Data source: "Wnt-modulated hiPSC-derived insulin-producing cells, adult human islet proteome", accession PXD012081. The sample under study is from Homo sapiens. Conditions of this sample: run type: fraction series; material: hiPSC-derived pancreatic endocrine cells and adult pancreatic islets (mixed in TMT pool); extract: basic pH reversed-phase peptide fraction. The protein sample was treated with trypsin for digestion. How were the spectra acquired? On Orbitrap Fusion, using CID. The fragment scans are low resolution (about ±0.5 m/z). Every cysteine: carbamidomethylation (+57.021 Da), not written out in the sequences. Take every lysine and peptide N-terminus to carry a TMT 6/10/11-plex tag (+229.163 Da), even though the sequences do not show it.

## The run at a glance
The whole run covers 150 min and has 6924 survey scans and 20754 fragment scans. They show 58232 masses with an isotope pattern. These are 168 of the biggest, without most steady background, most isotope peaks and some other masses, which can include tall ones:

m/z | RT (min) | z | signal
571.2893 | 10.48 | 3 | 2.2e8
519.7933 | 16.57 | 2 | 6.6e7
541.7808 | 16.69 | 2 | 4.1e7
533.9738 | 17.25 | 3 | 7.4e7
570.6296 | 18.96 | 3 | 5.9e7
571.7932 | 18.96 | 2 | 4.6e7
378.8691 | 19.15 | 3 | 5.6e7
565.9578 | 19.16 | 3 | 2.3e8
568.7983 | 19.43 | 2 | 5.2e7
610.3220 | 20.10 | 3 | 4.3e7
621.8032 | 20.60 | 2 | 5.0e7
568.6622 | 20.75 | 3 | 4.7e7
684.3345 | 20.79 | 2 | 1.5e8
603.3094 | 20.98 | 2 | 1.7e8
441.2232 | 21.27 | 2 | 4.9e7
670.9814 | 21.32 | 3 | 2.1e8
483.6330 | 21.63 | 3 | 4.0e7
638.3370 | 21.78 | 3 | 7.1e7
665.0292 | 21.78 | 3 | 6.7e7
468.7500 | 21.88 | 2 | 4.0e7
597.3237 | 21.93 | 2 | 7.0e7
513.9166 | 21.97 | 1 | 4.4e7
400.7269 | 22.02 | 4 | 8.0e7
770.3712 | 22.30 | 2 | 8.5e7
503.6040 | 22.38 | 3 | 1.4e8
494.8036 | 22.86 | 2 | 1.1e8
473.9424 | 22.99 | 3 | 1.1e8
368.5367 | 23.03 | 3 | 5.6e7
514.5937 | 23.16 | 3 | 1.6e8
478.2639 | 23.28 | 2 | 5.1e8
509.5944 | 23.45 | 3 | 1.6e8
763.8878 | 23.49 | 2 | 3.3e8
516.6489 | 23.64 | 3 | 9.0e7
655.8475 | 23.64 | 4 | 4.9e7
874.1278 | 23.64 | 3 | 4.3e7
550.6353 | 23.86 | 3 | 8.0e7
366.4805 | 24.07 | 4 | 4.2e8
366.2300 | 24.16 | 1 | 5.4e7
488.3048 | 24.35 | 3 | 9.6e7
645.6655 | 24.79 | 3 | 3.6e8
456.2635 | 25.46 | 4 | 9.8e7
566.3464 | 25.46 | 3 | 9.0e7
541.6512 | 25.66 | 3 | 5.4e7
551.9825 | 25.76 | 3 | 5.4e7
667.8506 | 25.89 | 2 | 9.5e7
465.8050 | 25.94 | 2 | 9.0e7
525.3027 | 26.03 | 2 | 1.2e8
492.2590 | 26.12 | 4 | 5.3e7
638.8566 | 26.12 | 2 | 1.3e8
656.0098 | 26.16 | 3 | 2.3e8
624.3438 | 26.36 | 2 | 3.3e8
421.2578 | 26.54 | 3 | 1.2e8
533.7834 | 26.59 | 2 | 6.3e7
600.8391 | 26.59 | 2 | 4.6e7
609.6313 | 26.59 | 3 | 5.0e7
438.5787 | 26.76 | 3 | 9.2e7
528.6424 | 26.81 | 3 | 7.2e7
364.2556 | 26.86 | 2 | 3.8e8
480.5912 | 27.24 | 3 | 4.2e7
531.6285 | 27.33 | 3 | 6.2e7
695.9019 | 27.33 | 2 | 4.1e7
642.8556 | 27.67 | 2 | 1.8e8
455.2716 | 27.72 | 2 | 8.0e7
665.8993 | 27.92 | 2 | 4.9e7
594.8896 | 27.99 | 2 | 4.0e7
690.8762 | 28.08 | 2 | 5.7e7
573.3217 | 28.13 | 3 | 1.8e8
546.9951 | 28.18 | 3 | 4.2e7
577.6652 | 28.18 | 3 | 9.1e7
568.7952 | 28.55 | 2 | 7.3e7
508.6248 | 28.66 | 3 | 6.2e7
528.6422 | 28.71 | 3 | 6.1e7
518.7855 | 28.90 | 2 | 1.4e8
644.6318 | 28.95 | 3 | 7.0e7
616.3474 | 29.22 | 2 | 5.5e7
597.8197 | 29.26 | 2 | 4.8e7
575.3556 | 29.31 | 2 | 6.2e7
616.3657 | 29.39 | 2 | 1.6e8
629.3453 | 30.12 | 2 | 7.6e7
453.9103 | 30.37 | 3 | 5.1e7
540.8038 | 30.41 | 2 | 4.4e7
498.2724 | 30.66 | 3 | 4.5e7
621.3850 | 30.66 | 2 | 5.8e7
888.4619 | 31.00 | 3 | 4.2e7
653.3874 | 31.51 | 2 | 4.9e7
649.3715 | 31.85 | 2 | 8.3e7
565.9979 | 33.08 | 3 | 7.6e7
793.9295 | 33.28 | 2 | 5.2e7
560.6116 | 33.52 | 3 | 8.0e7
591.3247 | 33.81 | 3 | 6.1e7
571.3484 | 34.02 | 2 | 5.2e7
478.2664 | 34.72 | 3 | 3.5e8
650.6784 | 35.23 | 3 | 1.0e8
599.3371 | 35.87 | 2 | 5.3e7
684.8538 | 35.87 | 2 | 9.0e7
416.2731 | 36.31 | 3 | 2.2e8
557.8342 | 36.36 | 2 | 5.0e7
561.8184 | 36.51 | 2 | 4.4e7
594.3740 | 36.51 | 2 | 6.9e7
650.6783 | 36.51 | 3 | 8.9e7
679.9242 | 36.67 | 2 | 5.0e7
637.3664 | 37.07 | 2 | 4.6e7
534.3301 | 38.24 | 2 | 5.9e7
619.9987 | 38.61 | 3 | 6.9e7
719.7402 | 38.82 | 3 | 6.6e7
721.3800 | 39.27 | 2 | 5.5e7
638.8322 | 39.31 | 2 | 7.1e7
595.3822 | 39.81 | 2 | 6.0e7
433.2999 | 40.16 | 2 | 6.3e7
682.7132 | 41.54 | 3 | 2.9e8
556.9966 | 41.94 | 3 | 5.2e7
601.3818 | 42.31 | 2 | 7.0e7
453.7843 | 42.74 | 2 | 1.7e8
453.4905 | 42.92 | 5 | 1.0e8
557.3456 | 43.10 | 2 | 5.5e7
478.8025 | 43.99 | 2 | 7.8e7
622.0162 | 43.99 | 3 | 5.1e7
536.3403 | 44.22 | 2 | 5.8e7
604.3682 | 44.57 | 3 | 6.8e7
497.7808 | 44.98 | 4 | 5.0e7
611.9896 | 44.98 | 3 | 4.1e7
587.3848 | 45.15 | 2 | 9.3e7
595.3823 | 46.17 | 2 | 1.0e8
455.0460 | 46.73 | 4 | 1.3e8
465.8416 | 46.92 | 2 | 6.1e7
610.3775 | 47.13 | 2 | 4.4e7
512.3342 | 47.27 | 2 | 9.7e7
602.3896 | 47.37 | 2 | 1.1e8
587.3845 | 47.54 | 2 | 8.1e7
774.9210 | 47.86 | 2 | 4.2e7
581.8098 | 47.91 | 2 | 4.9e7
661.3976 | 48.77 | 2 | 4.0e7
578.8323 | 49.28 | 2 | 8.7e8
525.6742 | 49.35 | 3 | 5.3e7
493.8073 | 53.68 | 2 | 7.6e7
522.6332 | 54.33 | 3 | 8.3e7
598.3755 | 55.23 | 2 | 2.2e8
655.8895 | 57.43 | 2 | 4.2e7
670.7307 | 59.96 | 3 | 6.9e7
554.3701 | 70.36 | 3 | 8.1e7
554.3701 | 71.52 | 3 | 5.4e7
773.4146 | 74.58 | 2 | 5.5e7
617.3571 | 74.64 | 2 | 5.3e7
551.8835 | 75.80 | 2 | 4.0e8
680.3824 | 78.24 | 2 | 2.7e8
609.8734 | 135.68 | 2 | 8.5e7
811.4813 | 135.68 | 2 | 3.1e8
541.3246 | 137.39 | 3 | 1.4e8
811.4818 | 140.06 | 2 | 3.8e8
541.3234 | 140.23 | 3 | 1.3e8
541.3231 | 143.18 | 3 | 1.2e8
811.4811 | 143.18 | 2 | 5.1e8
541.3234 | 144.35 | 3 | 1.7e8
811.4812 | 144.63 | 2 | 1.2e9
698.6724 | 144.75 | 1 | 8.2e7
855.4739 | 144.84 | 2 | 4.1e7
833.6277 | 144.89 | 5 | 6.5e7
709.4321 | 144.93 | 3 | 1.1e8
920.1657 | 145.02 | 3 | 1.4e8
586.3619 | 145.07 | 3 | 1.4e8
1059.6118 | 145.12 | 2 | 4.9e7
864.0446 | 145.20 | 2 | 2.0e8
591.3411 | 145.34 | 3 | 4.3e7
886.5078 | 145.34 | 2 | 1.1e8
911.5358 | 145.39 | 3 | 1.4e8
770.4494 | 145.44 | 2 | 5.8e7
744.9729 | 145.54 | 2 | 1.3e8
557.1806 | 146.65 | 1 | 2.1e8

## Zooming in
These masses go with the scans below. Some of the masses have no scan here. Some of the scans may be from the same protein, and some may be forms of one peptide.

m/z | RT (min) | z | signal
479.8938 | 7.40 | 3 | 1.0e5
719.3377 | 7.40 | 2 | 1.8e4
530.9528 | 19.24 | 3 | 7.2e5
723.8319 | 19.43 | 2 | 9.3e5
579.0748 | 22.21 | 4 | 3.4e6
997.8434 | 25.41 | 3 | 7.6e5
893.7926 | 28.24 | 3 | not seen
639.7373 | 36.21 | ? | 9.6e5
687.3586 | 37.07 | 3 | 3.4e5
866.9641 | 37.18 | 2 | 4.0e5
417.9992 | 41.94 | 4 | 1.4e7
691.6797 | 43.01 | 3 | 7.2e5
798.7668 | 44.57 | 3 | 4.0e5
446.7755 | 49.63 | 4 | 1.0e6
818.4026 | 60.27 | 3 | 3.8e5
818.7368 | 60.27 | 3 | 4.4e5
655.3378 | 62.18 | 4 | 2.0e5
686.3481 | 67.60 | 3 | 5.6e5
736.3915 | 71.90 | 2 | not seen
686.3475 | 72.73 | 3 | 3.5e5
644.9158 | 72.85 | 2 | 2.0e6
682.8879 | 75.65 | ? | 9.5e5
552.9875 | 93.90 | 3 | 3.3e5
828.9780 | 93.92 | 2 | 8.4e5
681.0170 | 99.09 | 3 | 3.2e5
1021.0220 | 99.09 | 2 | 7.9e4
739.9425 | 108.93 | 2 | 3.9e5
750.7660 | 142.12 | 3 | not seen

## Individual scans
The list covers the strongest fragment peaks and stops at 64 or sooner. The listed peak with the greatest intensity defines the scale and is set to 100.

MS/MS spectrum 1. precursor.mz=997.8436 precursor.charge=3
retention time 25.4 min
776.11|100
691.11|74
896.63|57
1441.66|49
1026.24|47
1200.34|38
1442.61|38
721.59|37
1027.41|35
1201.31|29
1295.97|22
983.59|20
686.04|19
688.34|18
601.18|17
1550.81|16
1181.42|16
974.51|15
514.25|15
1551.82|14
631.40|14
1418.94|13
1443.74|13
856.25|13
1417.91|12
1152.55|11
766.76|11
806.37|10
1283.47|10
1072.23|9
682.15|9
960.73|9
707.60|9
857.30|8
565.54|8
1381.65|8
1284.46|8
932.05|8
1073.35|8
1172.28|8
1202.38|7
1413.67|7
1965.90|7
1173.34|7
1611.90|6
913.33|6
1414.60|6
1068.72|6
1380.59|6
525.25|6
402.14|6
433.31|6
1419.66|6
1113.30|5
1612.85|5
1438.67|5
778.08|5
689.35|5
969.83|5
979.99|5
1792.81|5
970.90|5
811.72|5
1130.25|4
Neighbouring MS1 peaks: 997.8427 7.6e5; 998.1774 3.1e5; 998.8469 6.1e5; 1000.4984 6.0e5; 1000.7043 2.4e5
Fragment matches: y15 2+ (776.11), y13 2+ (691.11), y18 2+ (896.63), b14 (1441.66), y9 (1026.24), b11 (1200.34), b14 isotope (1442.61), b14 2+ (721.59), y9 isotope (1027.41), b11 isotope (1201.31), y27 2+ (1295.97), b20 2+ (983.59), b13 2+ (686.04), y5 (688.34), b11 2+ (601.18), y15 (1550.81), b25 2+ (1181.42), b20-H2O 2+ (974.51), y9 2+ (514.25), y15 isotope (1551.82), y4 (631.40), y7 (856.25), b24 2+ or y11-H2O (1152.55), y15-H2O 2+ (766.76), b16 2+ (806.37), y12 (1283.47), y20 2+ (960.73), y7 isotope (857.30), b10 2+ (565.54), y12 isotope (1284.46), y19 2+ (932.05), b20 (1965.90), b16 (1611.90), y8 (913.33), b22 2+ (1068.72), y13 (1380.59), b2 (402.14), y2 (433.31), y14-H2O (1419.66), b16 isotope (1612.85), b15 2+ (778.08), y5 isotope (689.35), y16 2+ (811.72)
Ranking:
* GDRGETGAVGAP(ox)GAP(ox)GPP(ox)GSP(ox)GPAGPTGK, probability 70%
* another sequence or form, probability 30%
Source protein: Collagen alpha-1(II) chain (COL2A1, P02458), if the peptide is right

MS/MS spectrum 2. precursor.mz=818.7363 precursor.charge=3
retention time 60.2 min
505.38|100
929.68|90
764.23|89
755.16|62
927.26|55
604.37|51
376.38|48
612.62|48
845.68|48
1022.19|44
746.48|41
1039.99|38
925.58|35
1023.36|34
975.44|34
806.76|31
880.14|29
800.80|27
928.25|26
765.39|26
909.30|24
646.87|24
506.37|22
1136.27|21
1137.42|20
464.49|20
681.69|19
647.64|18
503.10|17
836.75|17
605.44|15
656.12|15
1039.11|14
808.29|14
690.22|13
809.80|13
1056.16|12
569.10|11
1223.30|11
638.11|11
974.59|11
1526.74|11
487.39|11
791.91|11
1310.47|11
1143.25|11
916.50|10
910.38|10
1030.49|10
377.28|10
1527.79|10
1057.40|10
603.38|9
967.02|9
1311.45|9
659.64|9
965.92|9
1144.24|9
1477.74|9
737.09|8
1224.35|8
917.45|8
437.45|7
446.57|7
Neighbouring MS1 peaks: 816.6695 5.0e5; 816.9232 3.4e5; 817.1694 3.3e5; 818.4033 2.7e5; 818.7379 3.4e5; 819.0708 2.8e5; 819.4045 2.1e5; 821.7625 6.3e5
Fragment matches: y2 (505.38), y4 (764.23), y5 (927.26), y3 (604.37), y1 (376.38), b9 2+ (612.62), b13 2+ (845.68), b7 (1022.19), b14 2+ (925.58), b7 isotope (1023.36), b15 2+ (975.44), y5 isotope (928.25), y4 isotope (765.39), b6 (909.30), b10-H2O 2+ (646.87), y2 isotope (506.37), b8 (1136.27), y3 isotope (605.44), b10 2+ (656.12), b5 (808.29), b4-NH3 or b11-H2O 2+ (690.22), y6 (1056.16), b8 2+ (569.10), b9 (1223.30), b12 (1526.74), b10 (1310.47), y7 (1143.25), b14-H2O 2+ (916.50), b6 isotope (910.38), b16-H2O 2+ (1030.49), y1 isotope (377.28), b12 isotope (1527.79), b9-H2O 2+ (603.38), b10 isotope (1311.45), y9 2+ (659.64), b15-H2O 2+ (965.92), y7 isotope (1144.24), b9 isotope (1224.35)
Ranking:
* AYQDTTLNSSSEYCVEK picked at isotope +1, probability 85%
* AYQDTTLN(deam)SSSEYCVEK, probability 15%
Deamidation and a 13C precursor both add about 1 Da.
Source protein: Putative pre-mRNA-splicing factor ATP-dependent RNA helicase DHX32 (DHX32, Q7L7V1)

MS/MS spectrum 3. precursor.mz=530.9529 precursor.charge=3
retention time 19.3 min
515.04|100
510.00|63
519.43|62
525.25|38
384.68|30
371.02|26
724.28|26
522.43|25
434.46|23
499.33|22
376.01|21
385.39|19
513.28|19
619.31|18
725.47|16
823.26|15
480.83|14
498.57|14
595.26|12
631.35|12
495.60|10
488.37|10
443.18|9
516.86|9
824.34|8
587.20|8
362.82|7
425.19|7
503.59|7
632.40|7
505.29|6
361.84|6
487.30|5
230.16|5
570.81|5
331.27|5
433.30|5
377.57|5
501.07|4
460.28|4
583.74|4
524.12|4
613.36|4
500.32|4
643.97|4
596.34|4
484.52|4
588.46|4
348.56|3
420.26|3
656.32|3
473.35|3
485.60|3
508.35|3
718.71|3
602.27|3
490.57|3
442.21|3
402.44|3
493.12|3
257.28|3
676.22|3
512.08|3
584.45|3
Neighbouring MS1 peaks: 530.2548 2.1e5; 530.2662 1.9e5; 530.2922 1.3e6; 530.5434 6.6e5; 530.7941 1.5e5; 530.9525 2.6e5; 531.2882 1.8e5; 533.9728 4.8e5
Fragment matches: b5 2+ (384.68), y6 (724.28), y9-H2O 2+ (522.43), b6 2+ (434.46), b3-NH3 (513.28), y7 (823.26), y8 2+ (480.83), b7 2+ (498.57), y5 (595.26), b4 (631.35), y7 isotope (824.34), y6 2+ (362.82), y4 (524.12), y5 isotope (596.34)
Ranking:
* ATQTHVEAVYSR, probability 99%
Source protein: HEAT repeat-containing protein 5B (HEATR5B, Q9P2D3)

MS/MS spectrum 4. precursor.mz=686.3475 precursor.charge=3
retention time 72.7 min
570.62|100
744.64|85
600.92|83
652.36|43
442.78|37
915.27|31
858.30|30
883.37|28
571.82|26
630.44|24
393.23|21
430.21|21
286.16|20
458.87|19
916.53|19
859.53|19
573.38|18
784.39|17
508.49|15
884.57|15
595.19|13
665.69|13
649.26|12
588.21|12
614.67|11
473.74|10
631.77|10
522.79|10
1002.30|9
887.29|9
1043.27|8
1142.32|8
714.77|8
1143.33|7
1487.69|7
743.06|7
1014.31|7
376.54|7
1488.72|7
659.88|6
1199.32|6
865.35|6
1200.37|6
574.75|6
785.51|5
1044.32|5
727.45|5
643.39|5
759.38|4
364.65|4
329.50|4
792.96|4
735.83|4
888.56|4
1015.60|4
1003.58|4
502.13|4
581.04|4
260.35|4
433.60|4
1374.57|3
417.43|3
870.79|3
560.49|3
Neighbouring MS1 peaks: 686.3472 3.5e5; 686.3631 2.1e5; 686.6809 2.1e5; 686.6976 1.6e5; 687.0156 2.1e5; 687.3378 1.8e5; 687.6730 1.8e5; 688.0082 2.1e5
Fragment matches: y9 (915.27), y8 (858.30), b8 (883.37), y6 (630.44), y5 (573.38), b7 (784.39), y13 2+ (665.69), b12 2+ (649.26), y11 2+ (588.21), y10 (1043.27), b14 2+ (743.06), b9 (1014.31), b7 isotope (785.51), y10 isotope (1044.32), b6 (727.45)
Ranking:
* AGGAQLGVMQGPMGPM(ox)GPR, probability 99%
Source protein: Collagen alpha-1(II) chain (COL2A1, P02458)

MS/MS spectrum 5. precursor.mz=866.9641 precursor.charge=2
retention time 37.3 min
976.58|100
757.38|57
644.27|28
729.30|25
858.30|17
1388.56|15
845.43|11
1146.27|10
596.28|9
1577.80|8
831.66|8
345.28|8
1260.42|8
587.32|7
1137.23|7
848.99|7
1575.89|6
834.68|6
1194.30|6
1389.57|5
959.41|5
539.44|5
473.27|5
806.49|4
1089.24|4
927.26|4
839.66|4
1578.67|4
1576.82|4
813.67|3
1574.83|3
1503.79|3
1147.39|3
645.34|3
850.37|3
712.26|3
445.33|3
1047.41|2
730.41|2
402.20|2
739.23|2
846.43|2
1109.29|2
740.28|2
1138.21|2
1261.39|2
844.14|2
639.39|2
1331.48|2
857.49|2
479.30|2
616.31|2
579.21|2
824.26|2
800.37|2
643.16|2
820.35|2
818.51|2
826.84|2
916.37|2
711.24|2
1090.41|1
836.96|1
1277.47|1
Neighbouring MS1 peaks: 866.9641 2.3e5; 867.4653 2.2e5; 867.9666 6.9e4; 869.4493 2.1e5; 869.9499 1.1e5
Fragment matches: y10 (976.58), b6 (757.38), b5 (644.27), a6 (729.30), y15 (1388.56), y9-H2O (845.43), y12 (1146.27), y6 (596.28), b1 (345.28), b4 (587.32), y15 isotope (1389.57), y10-NH3 (959.41), y5 (539.44), b3 (473.27), y8 (806.49), b8 (927.26), y12 isotope (1147.39), b5 isotope (645.34), a3 (445.33), b2 (402.20), b6-H2O (739.23)
Ranking:
* DGANGIP(ox)GPIGPP(ox)GPR, probability 70%
* another sequence or form, probability 30%
Source protein: Collagen alpha-1(II) chain (COL2A1, P02458), if the peptide is right

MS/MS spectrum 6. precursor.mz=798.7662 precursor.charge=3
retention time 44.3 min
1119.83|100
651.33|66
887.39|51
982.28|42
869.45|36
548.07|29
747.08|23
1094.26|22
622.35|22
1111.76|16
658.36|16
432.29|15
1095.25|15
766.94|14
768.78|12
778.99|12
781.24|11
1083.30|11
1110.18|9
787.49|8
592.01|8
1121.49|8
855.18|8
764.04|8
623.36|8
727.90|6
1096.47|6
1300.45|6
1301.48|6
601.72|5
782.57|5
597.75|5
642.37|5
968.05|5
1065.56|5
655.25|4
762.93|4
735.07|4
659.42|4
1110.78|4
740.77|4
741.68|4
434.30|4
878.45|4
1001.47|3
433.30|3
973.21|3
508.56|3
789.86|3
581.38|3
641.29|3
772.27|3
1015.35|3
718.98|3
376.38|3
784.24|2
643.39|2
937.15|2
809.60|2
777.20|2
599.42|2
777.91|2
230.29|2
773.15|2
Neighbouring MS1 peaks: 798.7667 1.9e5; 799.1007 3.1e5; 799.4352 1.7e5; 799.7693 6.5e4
Fragment matches: y8 2+ (651.33), y10 2+ (887.39), b10 2+ (982.28), b8 2+ (869.45), b5 2+ (548.07), b3 (622.35), y5 (658.36), y3 (432.29), b3 isotope (623.36), y5 isotope (659.42), b12 2+ (1110.78), y3 isotope (433.30), y6 2+ (508.56), y5-NH3 (641.29)
Ranking:
* YNDKDVWKPEPCR, probability 99%
Source protein: Collagen alpha-1(II) chain (COL2A1, P02458)

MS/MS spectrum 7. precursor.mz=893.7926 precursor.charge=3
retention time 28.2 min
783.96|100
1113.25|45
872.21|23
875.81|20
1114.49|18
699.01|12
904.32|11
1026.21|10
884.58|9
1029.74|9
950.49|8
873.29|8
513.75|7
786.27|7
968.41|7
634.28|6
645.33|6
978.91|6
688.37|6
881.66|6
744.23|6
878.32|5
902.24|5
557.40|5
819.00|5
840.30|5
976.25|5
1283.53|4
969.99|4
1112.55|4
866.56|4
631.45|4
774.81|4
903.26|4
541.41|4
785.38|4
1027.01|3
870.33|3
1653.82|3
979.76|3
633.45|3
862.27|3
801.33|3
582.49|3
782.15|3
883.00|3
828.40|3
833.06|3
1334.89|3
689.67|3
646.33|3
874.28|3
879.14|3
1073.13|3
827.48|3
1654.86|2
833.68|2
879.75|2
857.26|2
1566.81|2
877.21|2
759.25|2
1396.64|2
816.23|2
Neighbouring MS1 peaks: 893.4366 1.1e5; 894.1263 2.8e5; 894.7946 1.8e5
Fragment matches: y15 2+ or b16 2+ (783.96), y10 or b11 (1113.25), b8 (872.21), y13 2+ or b14 2+ (699.01), y18 2+ (904.32), y9 (1026.21), b8 isotope (873.29), y5 (688.37), b6 (744.23), b7 (801.33), y6 (759.25)
Ranking:
* GETGAVGAP(ox)GAP(ox)GP(ox)P(ox)GSP(ox)GPAGPTGK, probability 60%
* GETGAVGAP(ox)GAP(ox)GP(ox)P(ox)GSPGP(ox)AGPTGK, probability 10%
* another sequence or form, probability 30%
These differ only in where the modification sits.
Source protein: Collagen alpha-1(II) chain (COL2A1, P02458), if the peptide is right

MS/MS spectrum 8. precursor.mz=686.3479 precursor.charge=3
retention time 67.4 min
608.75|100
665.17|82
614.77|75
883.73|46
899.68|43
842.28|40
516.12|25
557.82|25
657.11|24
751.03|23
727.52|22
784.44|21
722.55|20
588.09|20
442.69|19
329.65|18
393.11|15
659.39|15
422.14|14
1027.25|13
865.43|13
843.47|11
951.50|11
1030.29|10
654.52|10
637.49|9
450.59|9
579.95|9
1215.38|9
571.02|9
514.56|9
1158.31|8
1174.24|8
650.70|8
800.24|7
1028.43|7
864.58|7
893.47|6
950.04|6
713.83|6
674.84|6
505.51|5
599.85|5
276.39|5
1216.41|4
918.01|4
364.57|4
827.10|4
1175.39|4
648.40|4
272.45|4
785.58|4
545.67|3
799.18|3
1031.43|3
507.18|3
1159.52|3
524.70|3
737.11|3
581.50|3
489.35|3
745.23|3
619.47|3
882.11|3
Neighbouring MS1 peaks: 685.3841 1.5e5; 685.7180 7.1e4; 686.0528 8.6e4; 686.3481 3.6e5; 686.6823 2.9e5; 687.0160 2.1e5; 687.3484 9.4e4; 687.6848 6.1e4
The same precursor as scan 4, but 5 min earlier. A modification may sit on another residue here, which would move the fragments between the two sites. The peaks in common include that scan's b6, b7, b8 and y11 2+.
Fragment matches: b11 2+ (608.75), y6 or b5 (614.77), b8 (883.73), y9 (899.68), y8 (842.28), b9 2+ (516.12), b12 2+ (657.11), b14 2+ (751.03), b6 (727.52), b7 (784.44), y14 2+ or b13 2+ (722.55), y11 2+ (588.09), b7 2+ (393.11), y8 2+ (422.14), b16 2+ (865.43), y8 isotope (843.47), y12 2+ (637.49), y9 2+ (450.59), b10 2+ (579.95), b10-H2O 2+ (571.02), y10 2+ (514.56), y2 (272.45), b7 isotope (785.58)
Ranking:
* AGGAQLGVM(ox)QGPMGPMGPR, probability 99%
Source protein: Collagen alpha-1(II) chain (COL2A1, P02458)

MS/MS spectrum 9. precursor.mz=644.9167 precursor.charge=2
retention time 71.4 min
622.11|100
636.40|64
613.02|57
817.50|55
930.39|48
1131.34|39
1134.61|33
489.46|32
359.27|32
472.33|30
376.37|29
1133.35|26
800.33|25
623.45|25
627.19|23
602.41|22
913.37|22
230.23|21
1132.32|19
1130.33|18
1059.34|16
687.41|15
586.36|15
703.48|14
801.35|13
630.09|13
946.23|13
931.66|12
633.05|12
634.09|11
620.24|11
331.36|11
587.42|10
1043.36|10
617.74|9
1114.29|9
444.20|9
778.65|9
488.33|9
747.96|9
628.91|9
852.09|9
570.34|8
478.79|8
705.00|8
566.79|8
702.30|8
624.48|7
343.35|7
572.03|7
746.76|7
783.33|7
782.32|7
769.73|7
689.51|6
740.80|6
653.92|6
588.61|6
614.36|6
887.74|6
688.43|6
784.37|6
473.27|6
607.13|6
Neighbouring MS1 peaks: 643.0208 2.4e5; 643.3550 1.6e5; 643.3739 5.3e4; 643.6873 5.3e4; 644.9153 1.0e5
Fragment matches: parent-H2O 2+ (636.40), y5 (817.50), y2 (489.46), b1 (359.27), b2 (472.33), y1 (376.37), y3 (602.41), b4 (687.41), b3 (586.36), y4 (703.48), a1 (331.36), y4-H2O 2+ (343.35), b5-NH3 (783.33), b4 isotope (688.43), b2 isotope (473.27)
Ranking:
* EINTILK, probability 99%
Source protein: Cyclin-dependent kinase 11A (CDK11A, Q9UQ88) (or a close relative)

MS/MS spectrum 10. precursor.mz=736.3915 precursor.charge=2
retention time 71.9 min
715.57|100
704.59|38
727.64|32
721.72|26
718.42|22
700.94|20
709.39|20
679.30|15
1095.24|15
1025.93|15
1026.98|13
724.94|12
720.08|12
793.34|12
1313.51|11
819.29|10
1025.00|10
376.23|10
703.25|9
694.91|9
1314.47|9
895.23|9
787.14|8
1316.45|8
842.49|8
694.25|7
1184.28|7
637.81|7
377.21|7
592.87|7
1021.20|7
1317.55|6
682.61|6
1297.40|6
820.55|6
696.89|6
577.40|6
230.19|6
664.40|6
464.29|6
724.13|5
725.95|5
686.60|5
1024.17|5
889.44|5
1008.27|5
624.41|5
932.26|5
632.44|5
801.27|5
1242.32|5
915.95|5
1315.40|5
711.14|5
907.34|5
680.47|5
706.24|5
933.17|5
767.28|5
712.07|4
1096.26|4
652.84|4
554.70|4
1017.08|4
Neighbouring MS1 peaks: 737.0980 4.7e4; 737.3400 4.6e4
Fragment matches: parent-H2O 2+ (727.64), y5 (679.30), y9 (1095.24), b5 (793.34), y7 (895.23), b8 (1184.28), b7 (1021.20), b9 (1297.40), b3 (577.40), b4 (664.40), b2 (464.29), b6-H2O (889.44), y8 (1008.27), b6 (907.34), y5 isotope (680.47), y9 isotope (1096.26)
Ranking:
* FSISENNYIR, probability 99%
Source protein: Putative pre-mRNA-splicing factor ATP-dependent RNA helicase DHX32 (DHX32, Q7L7V1)

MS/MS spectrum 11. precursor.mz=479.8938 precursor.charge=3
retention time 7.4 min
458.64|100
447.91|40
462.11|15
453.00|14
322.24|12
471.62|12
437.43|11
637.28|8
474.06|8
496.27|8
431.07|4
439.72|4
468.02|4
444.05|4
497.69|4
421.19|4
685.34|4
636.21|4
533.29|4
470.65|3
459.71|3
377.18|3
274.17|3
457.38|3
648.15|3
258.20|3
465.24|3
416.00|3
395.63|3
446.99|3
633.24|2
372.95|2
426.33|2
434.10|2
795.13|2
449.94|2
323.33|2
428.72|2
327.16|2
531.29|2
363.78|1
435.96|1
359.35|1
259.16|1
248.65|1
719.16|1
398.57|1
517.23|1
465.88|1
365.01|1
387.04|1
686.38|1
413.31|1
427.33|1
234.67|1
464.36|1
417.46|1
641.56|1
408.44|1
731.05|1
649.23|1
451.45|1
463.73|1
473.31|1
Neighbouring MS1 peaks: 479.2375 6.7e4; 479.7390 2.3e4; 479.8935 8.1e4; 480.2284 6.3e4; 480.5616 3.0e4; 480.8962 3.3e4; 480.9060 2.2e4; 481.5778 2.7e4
Fragment matches: b5 2+ (453.00), b3 2+ (322.24), y8 2+ (471.62), b2 (496.27), y5 (533.29), y3 (377.18)
Ranking:
* EHM(ox)M(ox)DGVTTR, probability 99%
Source protein: Protein kinase C alpha type (PRKCA, P17252)

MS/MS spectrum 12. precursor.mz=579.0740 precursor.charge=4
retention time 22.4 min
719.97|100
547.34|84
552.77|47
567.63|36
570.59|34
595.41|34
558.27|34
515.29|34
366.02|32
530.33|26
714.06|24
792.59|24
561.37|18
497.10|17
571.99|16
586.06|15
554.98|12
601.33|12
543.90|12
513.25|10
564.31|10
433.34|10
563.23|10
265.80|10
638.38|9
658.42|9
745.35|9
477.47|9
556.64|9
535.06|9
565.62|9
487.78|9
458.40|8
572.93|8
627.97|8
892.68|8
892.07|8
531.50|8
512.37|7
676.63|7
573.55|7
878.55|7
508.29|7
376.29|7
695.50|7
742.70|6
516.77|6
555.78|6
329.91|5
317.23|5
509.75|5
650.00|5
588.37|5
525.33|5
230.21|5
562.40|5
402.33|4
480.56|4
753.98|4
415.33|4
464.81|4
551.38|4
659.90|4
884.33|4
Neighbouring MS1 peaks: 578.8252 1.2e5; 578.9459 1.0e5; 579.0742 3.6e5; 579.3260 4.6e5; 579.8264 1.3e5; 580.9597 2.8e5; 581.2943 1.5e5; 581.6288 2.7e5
Fragment matches: b12 3+ (552.77), b14 3+ (595.41), b3 (558.27), b5 2+ (366.02), y3 (530.33), y12 2+ (792.59), y14 3+ (586.06), y4 (601.33), y3-NH3 (513.25), y2 (433.34), y3 2+ (265.80), y15 3+ (638.38), y5 (658.42), b10 3+ (477.47), b9 3+ (458.40), b15 3+ (627.97), b14 2+ (892.68), y3 isotope (531.50), y3-H2O (512.37), y14 2+ (878.55), b8 2+ (508.29), y1 (376.29), y9 2+ (650.00), b2 (402.33), y7 (884.33)
Ranking:
* GDRGDVGEKGPEGAPGK, probability 99%
Source protein: Collagen alpha-1(II) chain (COL2A1, P02458)

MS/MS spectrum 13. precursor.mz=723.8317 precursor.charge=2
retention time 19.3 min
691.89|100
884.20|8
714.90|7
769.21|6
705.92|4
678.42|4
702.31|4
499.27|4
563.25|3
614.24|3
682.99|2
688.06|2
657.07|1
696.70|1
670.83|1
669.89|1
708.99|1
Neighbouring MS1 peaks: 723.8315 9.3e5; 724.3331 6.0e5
Fragment matches: b5 (884.20), parent-H2O 2+ (714.90), b4 (769.21), y5 (678.42), y4 (563.25)
Ranking:
* YCTDDM(ox)LQR, probability 90%
Source protein: Putative pre-mRNA-splicing factor ATP-dependent RNA helicase DHX32 (DHX32, Q7L7V1)

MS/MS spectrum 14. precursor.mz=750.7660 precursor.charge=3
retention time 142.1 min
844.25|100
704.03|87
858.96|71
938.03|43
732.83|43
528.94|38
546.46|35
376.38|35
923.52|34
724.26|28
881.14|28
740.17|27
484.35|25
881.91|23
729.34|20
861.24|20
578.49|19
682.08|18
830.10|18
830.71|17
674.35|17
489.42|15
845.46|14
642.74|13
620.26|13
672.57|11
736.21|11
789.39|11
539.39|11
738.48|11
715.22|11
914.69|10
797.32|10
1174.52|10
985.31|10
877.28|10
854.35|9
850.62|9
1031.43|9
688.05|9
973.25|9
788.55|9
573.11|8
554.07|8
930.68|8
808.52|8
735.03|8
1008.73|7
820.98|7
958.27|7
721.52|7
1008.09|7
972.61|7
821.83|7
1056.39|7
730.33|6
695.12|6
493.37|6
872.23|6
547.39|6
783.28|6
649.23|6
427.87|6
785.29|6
Fragment matches: b15-H2O 2+ or b6 (844.25), y12 2+ (704.03), y6 (858.96), b17 2+ (938.03), b13 2+ (732.83), y3 (546.46), y1 (376.38), y4 (674.35), y2 (489.42), b14 2+ (789.39), b12-H2O 2+ (688.05), y14-H2O 2+ (808.52), y12-H2O 2+ (695.12), y3 isotope (547.39)
Ranking:
* SADNQVPPPVSAALQGIK, probability 90%
Source protein: HEAT repeat-containing protein 5B (HEATR5B, Q9P2D3)

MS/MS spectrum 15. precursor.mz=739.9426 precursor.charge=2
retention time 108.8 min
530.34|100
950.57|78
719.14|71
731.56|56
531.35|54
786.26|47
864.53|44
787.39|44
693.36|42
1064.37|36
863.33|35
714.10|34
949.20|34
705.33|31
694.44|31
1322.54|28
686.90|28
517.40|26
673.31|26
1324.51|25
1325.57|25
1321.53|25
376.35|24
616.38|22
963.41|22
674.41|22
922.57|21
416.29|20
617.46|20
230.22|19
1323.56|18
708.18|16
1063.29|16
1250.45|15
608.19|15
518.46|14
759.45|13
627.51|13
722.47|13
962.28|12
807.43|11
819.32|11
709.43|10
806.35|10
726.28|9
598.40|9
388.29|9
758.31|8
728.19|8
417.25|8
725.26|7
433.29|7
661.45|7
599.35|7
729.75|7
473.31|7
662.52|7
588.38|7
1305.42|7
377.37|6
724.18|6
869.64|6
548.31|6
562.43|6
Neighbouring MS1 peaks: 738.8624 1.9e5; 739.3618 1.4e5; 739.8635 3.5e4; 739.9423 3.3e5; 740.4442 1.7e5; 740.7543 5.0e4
Fragment matches: y3 (530.34), b5 (786.26), y4 (693.36), y6 (863.33), b2 (517.40), b4 (673.31), y1 (376.35), b3 (616.38), b1 (416.29), y5 (806.35), b3-H2O (598.40), a1 (388.29), a5 (758.31), b1 isotope (417.25), y2 (433.29), a3 (588.38), y1 isotope (377.37)
Ranking:
* WTVGLYPGK, probability 99%
Source protein: Protein O-linked-mannose beta-1,4-N-acetylglucosaminyltransferase 2 (POMGNT2, Q8NAT1)

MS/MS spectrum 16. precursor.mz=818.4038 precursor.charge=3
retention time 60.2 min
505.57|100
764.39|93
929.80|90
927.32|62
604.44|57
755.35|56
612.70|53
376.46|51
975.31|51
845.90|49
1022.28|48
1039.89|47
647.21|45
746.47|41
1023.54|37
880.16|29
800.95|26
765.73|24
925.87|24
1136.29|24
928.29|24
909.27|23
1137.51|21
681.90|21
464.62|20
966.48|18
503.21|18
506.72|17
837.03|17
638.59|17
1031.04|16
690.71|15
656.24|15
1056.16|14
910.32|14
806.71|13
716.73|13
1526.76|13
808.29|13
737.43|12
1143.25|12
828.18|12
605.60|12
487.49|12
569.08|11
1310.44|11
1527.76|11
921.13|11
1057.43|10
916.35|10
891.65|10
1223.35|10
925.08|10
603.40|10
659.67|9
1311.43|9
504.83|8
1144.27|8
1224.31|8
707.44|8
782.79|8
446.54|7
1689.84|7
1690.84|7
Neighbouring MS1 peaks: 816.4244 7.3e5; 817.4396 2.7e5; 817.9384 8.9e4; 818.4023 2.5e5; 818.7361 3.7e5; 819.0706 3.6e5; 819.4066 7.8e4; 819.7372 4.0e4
Fragment matches: y2 (505.57), y4 (764.39), y5 (927.32), y3 (604.44), b9 2+ (612.70), y1 (376.46), b15 2+ (975.31), b7 (1022.28), b16 2+ (1039.89), b14 2+ (925.87), y5 isotope (928.29), y2 isotope (506.72), b10 2+ (656.24), y10 2+ (716.73), b12 (1526.76), b5 (808.29), y3 isotope (605.60), b8 2+ (569.08), b10 (1310.44), b12 isotope (1527.76), b14-H2O 2+ (916.35), b9-H2O 2+ (603.40), y9 2+ (659.67), b10 isotope (1311.43), b4 or y10-H2O 2+ (707.44), b13 (1689.84), b13 isotope (1690.84)
Ranking:
* AYQDTTLNSSSEYCVEK, probability 99%
Source protein: Putative pre-mRNA-splicing factor ATP-dependent RNA helicase DHX32 (DHX32, Q7L7V1)

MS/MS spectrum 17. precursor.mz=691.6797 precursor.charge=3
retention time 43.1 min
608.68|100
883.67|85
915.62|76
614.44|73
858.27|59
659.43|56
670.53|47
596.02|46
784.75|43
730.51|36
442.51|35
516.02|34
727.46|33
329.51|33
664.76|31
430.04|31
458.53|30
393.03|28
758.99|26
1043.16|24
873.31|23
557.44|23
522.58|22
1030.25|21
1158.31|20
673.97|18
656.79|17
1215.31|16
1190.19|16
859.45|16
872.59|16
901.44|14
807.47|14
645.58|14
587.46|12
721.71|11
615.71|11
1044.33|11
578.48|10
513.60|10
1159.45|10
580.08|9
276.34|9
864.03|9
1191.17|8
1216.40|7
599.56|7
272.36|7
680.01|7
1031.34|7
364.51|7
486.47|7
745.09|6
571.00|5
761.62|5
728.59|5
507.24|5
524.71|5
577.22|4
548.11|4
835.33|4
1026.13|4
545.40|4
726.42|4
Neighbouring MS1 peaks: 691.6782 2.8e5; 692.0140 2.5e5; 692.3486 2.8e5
Relative to scan 8, this peptide measures about 16.00 Da heavier. Recurring here: scan 8's b7, b7 2+, b8, b9 2+, b10 2+, b11 2+, b12 2+ and y2. Moved by the same mass, divided by the ion's charge: scan 8's b14 2+ to 758.99, b16 2+ to 873.31, y8 2+ to 430.04, y9 to 915.62, y9 2+ to 458.53.
Fragment matches: b11 2+ (608.68), b8 (883.67), y9 (915.62), y6 or b5 (614.44), y8 or y17 2+ (858.27), y11 2+ (596.02), b7 (784.75), y14 2+ or b13 2+ (730.51), b8 2+ or y4-H2O (442.51), b9 2+ (516.02), b6 (727.46), y3 (329.51), y8 2+ (430.04), y9 2+ (458.53), b7 2+ (393.03), b14 2+ (758.99), b16 2+ (873.31), y5 (557.44), y10 2+ (522.58), y13 2+ (673.97), b12 2+ (656.79), b17 2+ (901.44), b15 2+ (807.47), y12 2+ (645.58), b10 2+ (580.08), b16-H2O 2+ (864.03), b11-H2O 2+ (599.56), y2 (272.36), b4 (486.47), b10-H2O 2+ (571.00), y7 (761.62), b6 isotope (728.59)
Ranking:
* AGGAQLGVM(ox)QGPM(ox)GPMGPR, probability 98%
Source protein: Collagen alpha-1(II) chain (COL2A1, P02458)

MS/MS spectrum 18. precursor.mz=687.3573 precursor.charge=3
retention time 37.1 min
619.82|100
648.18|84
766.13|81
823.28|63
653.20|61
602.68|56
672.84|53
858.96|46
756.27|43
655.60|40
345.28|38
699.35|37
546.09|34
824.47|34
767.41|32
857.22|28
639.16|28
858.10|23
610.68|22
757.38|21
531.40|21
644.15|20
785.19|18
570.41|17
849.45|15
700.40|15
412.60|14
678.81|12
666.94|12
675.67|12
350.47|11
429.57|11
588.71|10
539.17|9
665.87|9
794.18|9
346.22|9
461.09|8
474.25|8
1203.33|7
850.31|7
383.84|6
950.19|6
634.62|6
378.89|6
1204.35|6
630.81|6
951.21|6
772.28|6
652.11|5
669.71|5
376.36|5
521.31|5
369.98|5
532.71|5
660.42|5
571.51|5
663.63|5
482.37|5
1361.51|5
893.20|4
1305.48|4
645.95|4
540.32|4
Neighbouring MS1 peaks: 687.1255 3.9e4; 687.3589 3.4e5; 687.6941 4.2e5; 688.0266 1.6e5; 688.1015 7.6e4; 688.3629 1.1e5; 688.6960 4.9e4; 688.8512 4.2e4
Fragment matches: y14 2+ (648.18), b7 (823.28), b12 2+ (653.20), b11 2+ (602.68), y8 (756.27), y3 (345.28), y7 (699.35), b10 2+ (546.09), b7 isotope (824.47), y9 (857.22), y8 isotope (757.38), y5 (531.40), b12-H2O 2+ (644.15), b16-H2O 2+ (785.19), b4 (570.41), b17-H2O 2+ (849.45), y7 isotope (700.40), y7 2+ (350.47), y9 2+ (429.57), b16 2+ (794.18), y4 (474.25), y8 2+ (378.89), b4 isotope (571.51)
Ranking:
* GP(ox)P(ox)GPVGPP(ox)GLTGPAGEP(ox)GR, probability 55%
* GPP(ox)GP(ox)VGPP(ox)GLTGPAGEP(ox)GR, probability 10%
* another sequence or form, probability 35%
These differ only in where the modification sits.
Source protein: Collagen alpha-1(II) chain (COL2A1, P02458), if the peptide is right

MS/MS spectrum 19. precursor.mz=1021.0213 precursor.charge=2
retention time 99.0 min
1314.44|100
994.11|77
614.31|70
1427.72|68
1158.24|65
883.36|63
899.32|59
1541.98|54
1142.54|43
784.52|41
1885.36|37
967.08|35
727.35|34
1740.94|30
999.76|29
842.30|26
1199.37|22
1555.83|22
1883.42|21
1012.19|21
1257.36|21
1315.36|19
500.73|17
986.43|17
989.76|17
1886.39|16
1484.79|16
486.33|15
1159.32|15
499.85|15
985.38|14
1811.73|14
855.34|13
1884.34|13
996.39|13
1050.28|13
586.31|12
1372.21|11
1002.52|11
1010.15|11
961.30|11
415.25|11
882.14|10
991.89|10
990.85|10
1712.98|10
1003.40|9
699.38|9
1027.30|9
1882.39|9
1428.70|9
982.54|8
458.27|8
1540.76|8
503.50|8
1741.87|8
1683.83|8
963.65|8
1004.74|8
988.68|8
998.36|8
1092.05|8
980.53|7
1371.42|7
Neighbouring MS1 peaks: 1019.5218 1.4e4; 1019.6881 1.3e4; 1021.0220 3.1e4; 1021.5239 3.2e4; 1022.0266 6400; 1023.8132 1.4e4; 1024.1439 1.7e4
Compared with scan 4, this peptide measures about 15.99 Da lighter. The peaks in common include that scan's b6, b7 and b8. Shifted by that mass: scan 4's y8 to 842.30, y9 to 899.32, y10 to 1027.30.
Fragment matches: y13 (1314.44), y6 or b5 (614.31), y14 (1427.72), y11 (1158.24), b8 (883.36), y9 (899.32), b10 (1142.54), b7 (784.52), b6 (727.35), y18 (1740.94), y8 (842.30), b11 (1199.37), y15 (1555.83), parent-H2O 2+ (1012.19), y12 (1257.36), y13 isotope (1315.36), b14 (1484.79), b4 (486.33), y11 isotope (1159.32), a8 (855.34), b9-H2O (996.39), a5 (586.31), b3 (415.25), b16 (1712.98), a6 (699.38), y10 (1027.30), y14 isotope (1428.70), a4 (458.27), y18 isotope (1741.87), y17 (1683.83)
Ranking:
* AGGAQLGVMQGPMGPMGPR, probability 99%
Source protein: Collagen alpha-1(II) chain (COL2A1, P02458)

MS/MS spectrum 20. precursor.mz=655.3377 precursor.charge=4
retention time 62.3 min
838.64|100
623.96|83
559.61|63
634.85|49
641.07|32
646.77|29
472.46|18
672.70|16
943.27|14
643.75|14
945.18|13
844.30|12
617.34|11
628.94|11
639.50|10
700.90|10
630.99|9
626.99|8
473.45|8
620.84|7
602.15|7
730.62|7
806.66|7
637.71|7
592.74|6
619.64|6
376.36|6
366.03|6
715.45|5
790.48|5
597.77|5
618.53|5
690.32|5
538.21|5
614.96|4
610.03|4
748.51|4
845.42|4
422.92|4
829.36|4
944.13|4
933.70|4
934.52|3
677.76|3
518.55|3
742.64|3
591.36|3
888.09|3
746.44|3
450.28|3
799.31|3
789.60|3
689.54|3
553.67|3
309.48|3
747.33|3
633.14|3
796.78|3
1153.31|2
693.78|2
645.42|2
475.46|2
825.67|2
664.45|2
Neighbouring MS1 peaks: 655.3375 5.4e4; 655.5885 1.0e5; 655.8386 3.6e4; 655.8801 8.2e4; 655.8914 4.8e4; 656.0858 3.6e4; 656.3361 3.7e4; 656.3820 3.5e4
Fragment matches: y12 2+ (838.64), y12 3+ (559.61), b6 2+ (472.46), b6 (943.27), y14 2+ (945.18), b5 (844.30), b3 (617.34), b10 2+ (700.90), b9 2+ (620.84), b3 isotope (618.53), b5 isotope (845.42), b6 isotope (944.13), y13 2+ (888.09), y10 2+ (746.44)
Ranking:
* QCVINVPSLCGM(ox)DHTEKR, probability 99%
Source protein: Protein kinase C alpha type (PRKCA, P17252)

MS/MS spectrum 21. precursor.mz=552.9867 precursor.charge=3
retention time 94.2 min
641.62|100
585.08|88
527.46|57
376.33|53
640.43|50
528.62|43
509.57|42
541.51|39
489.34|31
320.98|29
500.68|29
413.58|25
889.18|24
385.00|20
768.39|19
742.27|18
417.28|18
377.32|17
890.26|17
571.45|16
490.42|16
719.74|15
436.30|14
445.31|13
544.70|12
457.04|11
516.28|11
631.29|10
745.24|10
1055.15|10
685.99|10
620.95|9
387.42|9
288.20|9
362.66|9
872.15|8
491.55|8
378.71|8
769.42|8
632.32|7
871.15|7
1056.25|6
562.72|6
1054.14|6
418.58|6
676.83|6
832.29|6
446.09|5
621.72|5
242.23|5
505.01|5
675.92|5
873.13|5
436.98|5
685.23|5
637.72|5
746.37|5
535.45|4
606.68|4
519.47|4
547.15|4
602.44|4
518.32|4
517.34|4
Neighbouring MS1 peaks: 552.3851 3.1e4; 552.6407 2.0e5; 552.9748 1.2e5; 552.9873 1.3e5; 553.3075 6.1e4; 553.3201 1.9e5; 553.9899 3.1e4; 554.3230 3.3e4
Fragment matches: b3 (527.46), b4 (640.43), y9 2+ (509.57), b6 2+ (413.58), b5 (768.39), b12 2+ (742.27), y3 (417.28), b9 2+ (571.45), y8-H2O 2+ (436.30), y8 2+ (445.31), b7 2+ (457.04), y4 (516.28), y5 (631.29), y6 (745.24), b10 2+ (620.95), y2 (288.20), b5 isotope (769.42), y7 (832.29), b8-H2O 2+ (505.01), y6 isotope (746.37), parent-H2O 3+ (547.15), y4 isotope (517.34)
Ranking:
* ALLIQGSNDVEIR, probability 99%
Source protein: Collagen alpha-1(II) chain (COL2A1, P02458)

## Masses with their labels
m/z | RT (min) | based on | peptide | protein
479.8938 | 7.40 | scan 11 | EHM(ox)M(ox)DGVTTR | PRKCA
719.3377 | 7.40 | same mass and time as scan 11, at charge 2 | EHM(ox)M(ox)DGVTTR | PRKCA
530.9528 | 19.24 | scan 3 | ATQTHVEAVYSR | HEATR5B
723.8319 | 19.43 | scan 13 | YCTDDM(ox)LQR | DHX32
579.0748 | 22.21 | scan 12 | GDRGDVGEKGPEGAPGK | COL2A1
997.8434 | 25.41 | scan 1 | GDRGETGAVGAP(ox)GAP(ox)GPP(ox)GSP(ox)GPAGPTGK (uncertain) | COL2A1, if the peptide is right
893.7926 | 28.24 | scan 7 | GETGAVGAP(ox)GAP(ox)GP(ox)P(ox)GSP(ox)GPAGPTGK (uncertain) | COL2A1, if the peptide is right
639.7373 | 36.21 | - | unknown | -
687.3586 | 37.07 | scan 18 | GP(ox)P(ox)GPVGPP(ox)GLTGPAGEP(ox)GR (uncertain) | COL2A1, if the peptide is right
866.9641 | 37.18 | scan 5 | DGANGIP(ox)GPIGPP(ox)GPR (uncertain) | COL2A1, if the peptide is right
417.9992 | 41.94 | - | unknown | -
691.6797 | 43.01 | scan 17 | AGGAQLGVM(ox)QGPM(ox)GPMGPR | COL2A1
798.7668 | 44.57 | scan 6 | YNDKDVWKPEPCR | COL2A1
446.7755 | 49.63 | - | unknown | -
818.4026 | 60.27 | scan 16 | AYQDTTLNSSSEYCVEK | DHX32
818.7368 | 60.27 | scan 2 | AYQDTTLNSSSEYCVEK picked at isotope +1 | DHX32
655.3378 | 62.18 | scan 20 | QCVINVPSLCGM(ox)DHTEKR | PRKCA
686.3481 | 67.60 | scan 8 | AGGAQLGVM(ox)QGPMGPMGPR | COL2A1
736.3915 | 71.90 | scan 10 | FSISENNYIR | DHX32
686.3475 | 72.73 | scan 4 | AGGAQLGVMQGPMGPM(ox)GPR | COL2A1
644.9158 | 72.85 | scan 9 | EINTILK | CDK11A (or a close relative)
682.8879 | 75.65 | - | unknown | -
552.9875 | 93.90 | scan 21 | ALLIQGSNDVEIR | COL2A1
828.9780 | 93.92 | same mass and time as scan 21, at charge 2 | ALLIQGSNDVEIR | COL2A1
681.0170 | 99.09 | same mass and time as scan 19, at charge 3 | AGGAQLGVMQGPMGPMGPR | COL2A1
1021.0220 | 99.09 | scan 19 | AGGAQLGVMQGPMGPMGPR | COL2A1
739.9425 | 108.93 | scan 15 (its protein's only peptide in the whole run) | WTVGLYPGK | POMGNT2 (rests on one peptide)
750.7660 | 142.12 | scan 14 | SADNQVPPPVSAALQGIK | HEATR5B

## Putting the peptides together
- Scans 2, 10, 13 and 16: 3 peptides of Putative pre-mRNA-splicing factor ATP-dependent RNA helicase DHX32 (DHX32, Q7L7V1). These scans cover residues 160-168, 553-569 and 670-679 of its 743 residues.
- Scans 3 and 14: 2 peptides of HEAT repeat-containing protein 5B (HEATR5B, Q9P2D3). These scans cover residues 343-354 and 1796-1813 of its 2071 residues.
- Scans 4, 6, 8, 12, 17, 19 and 21: 4 peptides of Collagen alpha-1(II) chain (COL2A1, P02458). These scans cover residues 41-53, 191-209, 765-781 and 1410-1422 of its 1487 residues. Scans 1, 5, 7 and 18 may belong here too.
- Scans 11 and 20: 2 peptides of Protein kinase C alpha type (PRKCA, P17252). These scans cover residues 142-159 and 487-496 of its 672 residues.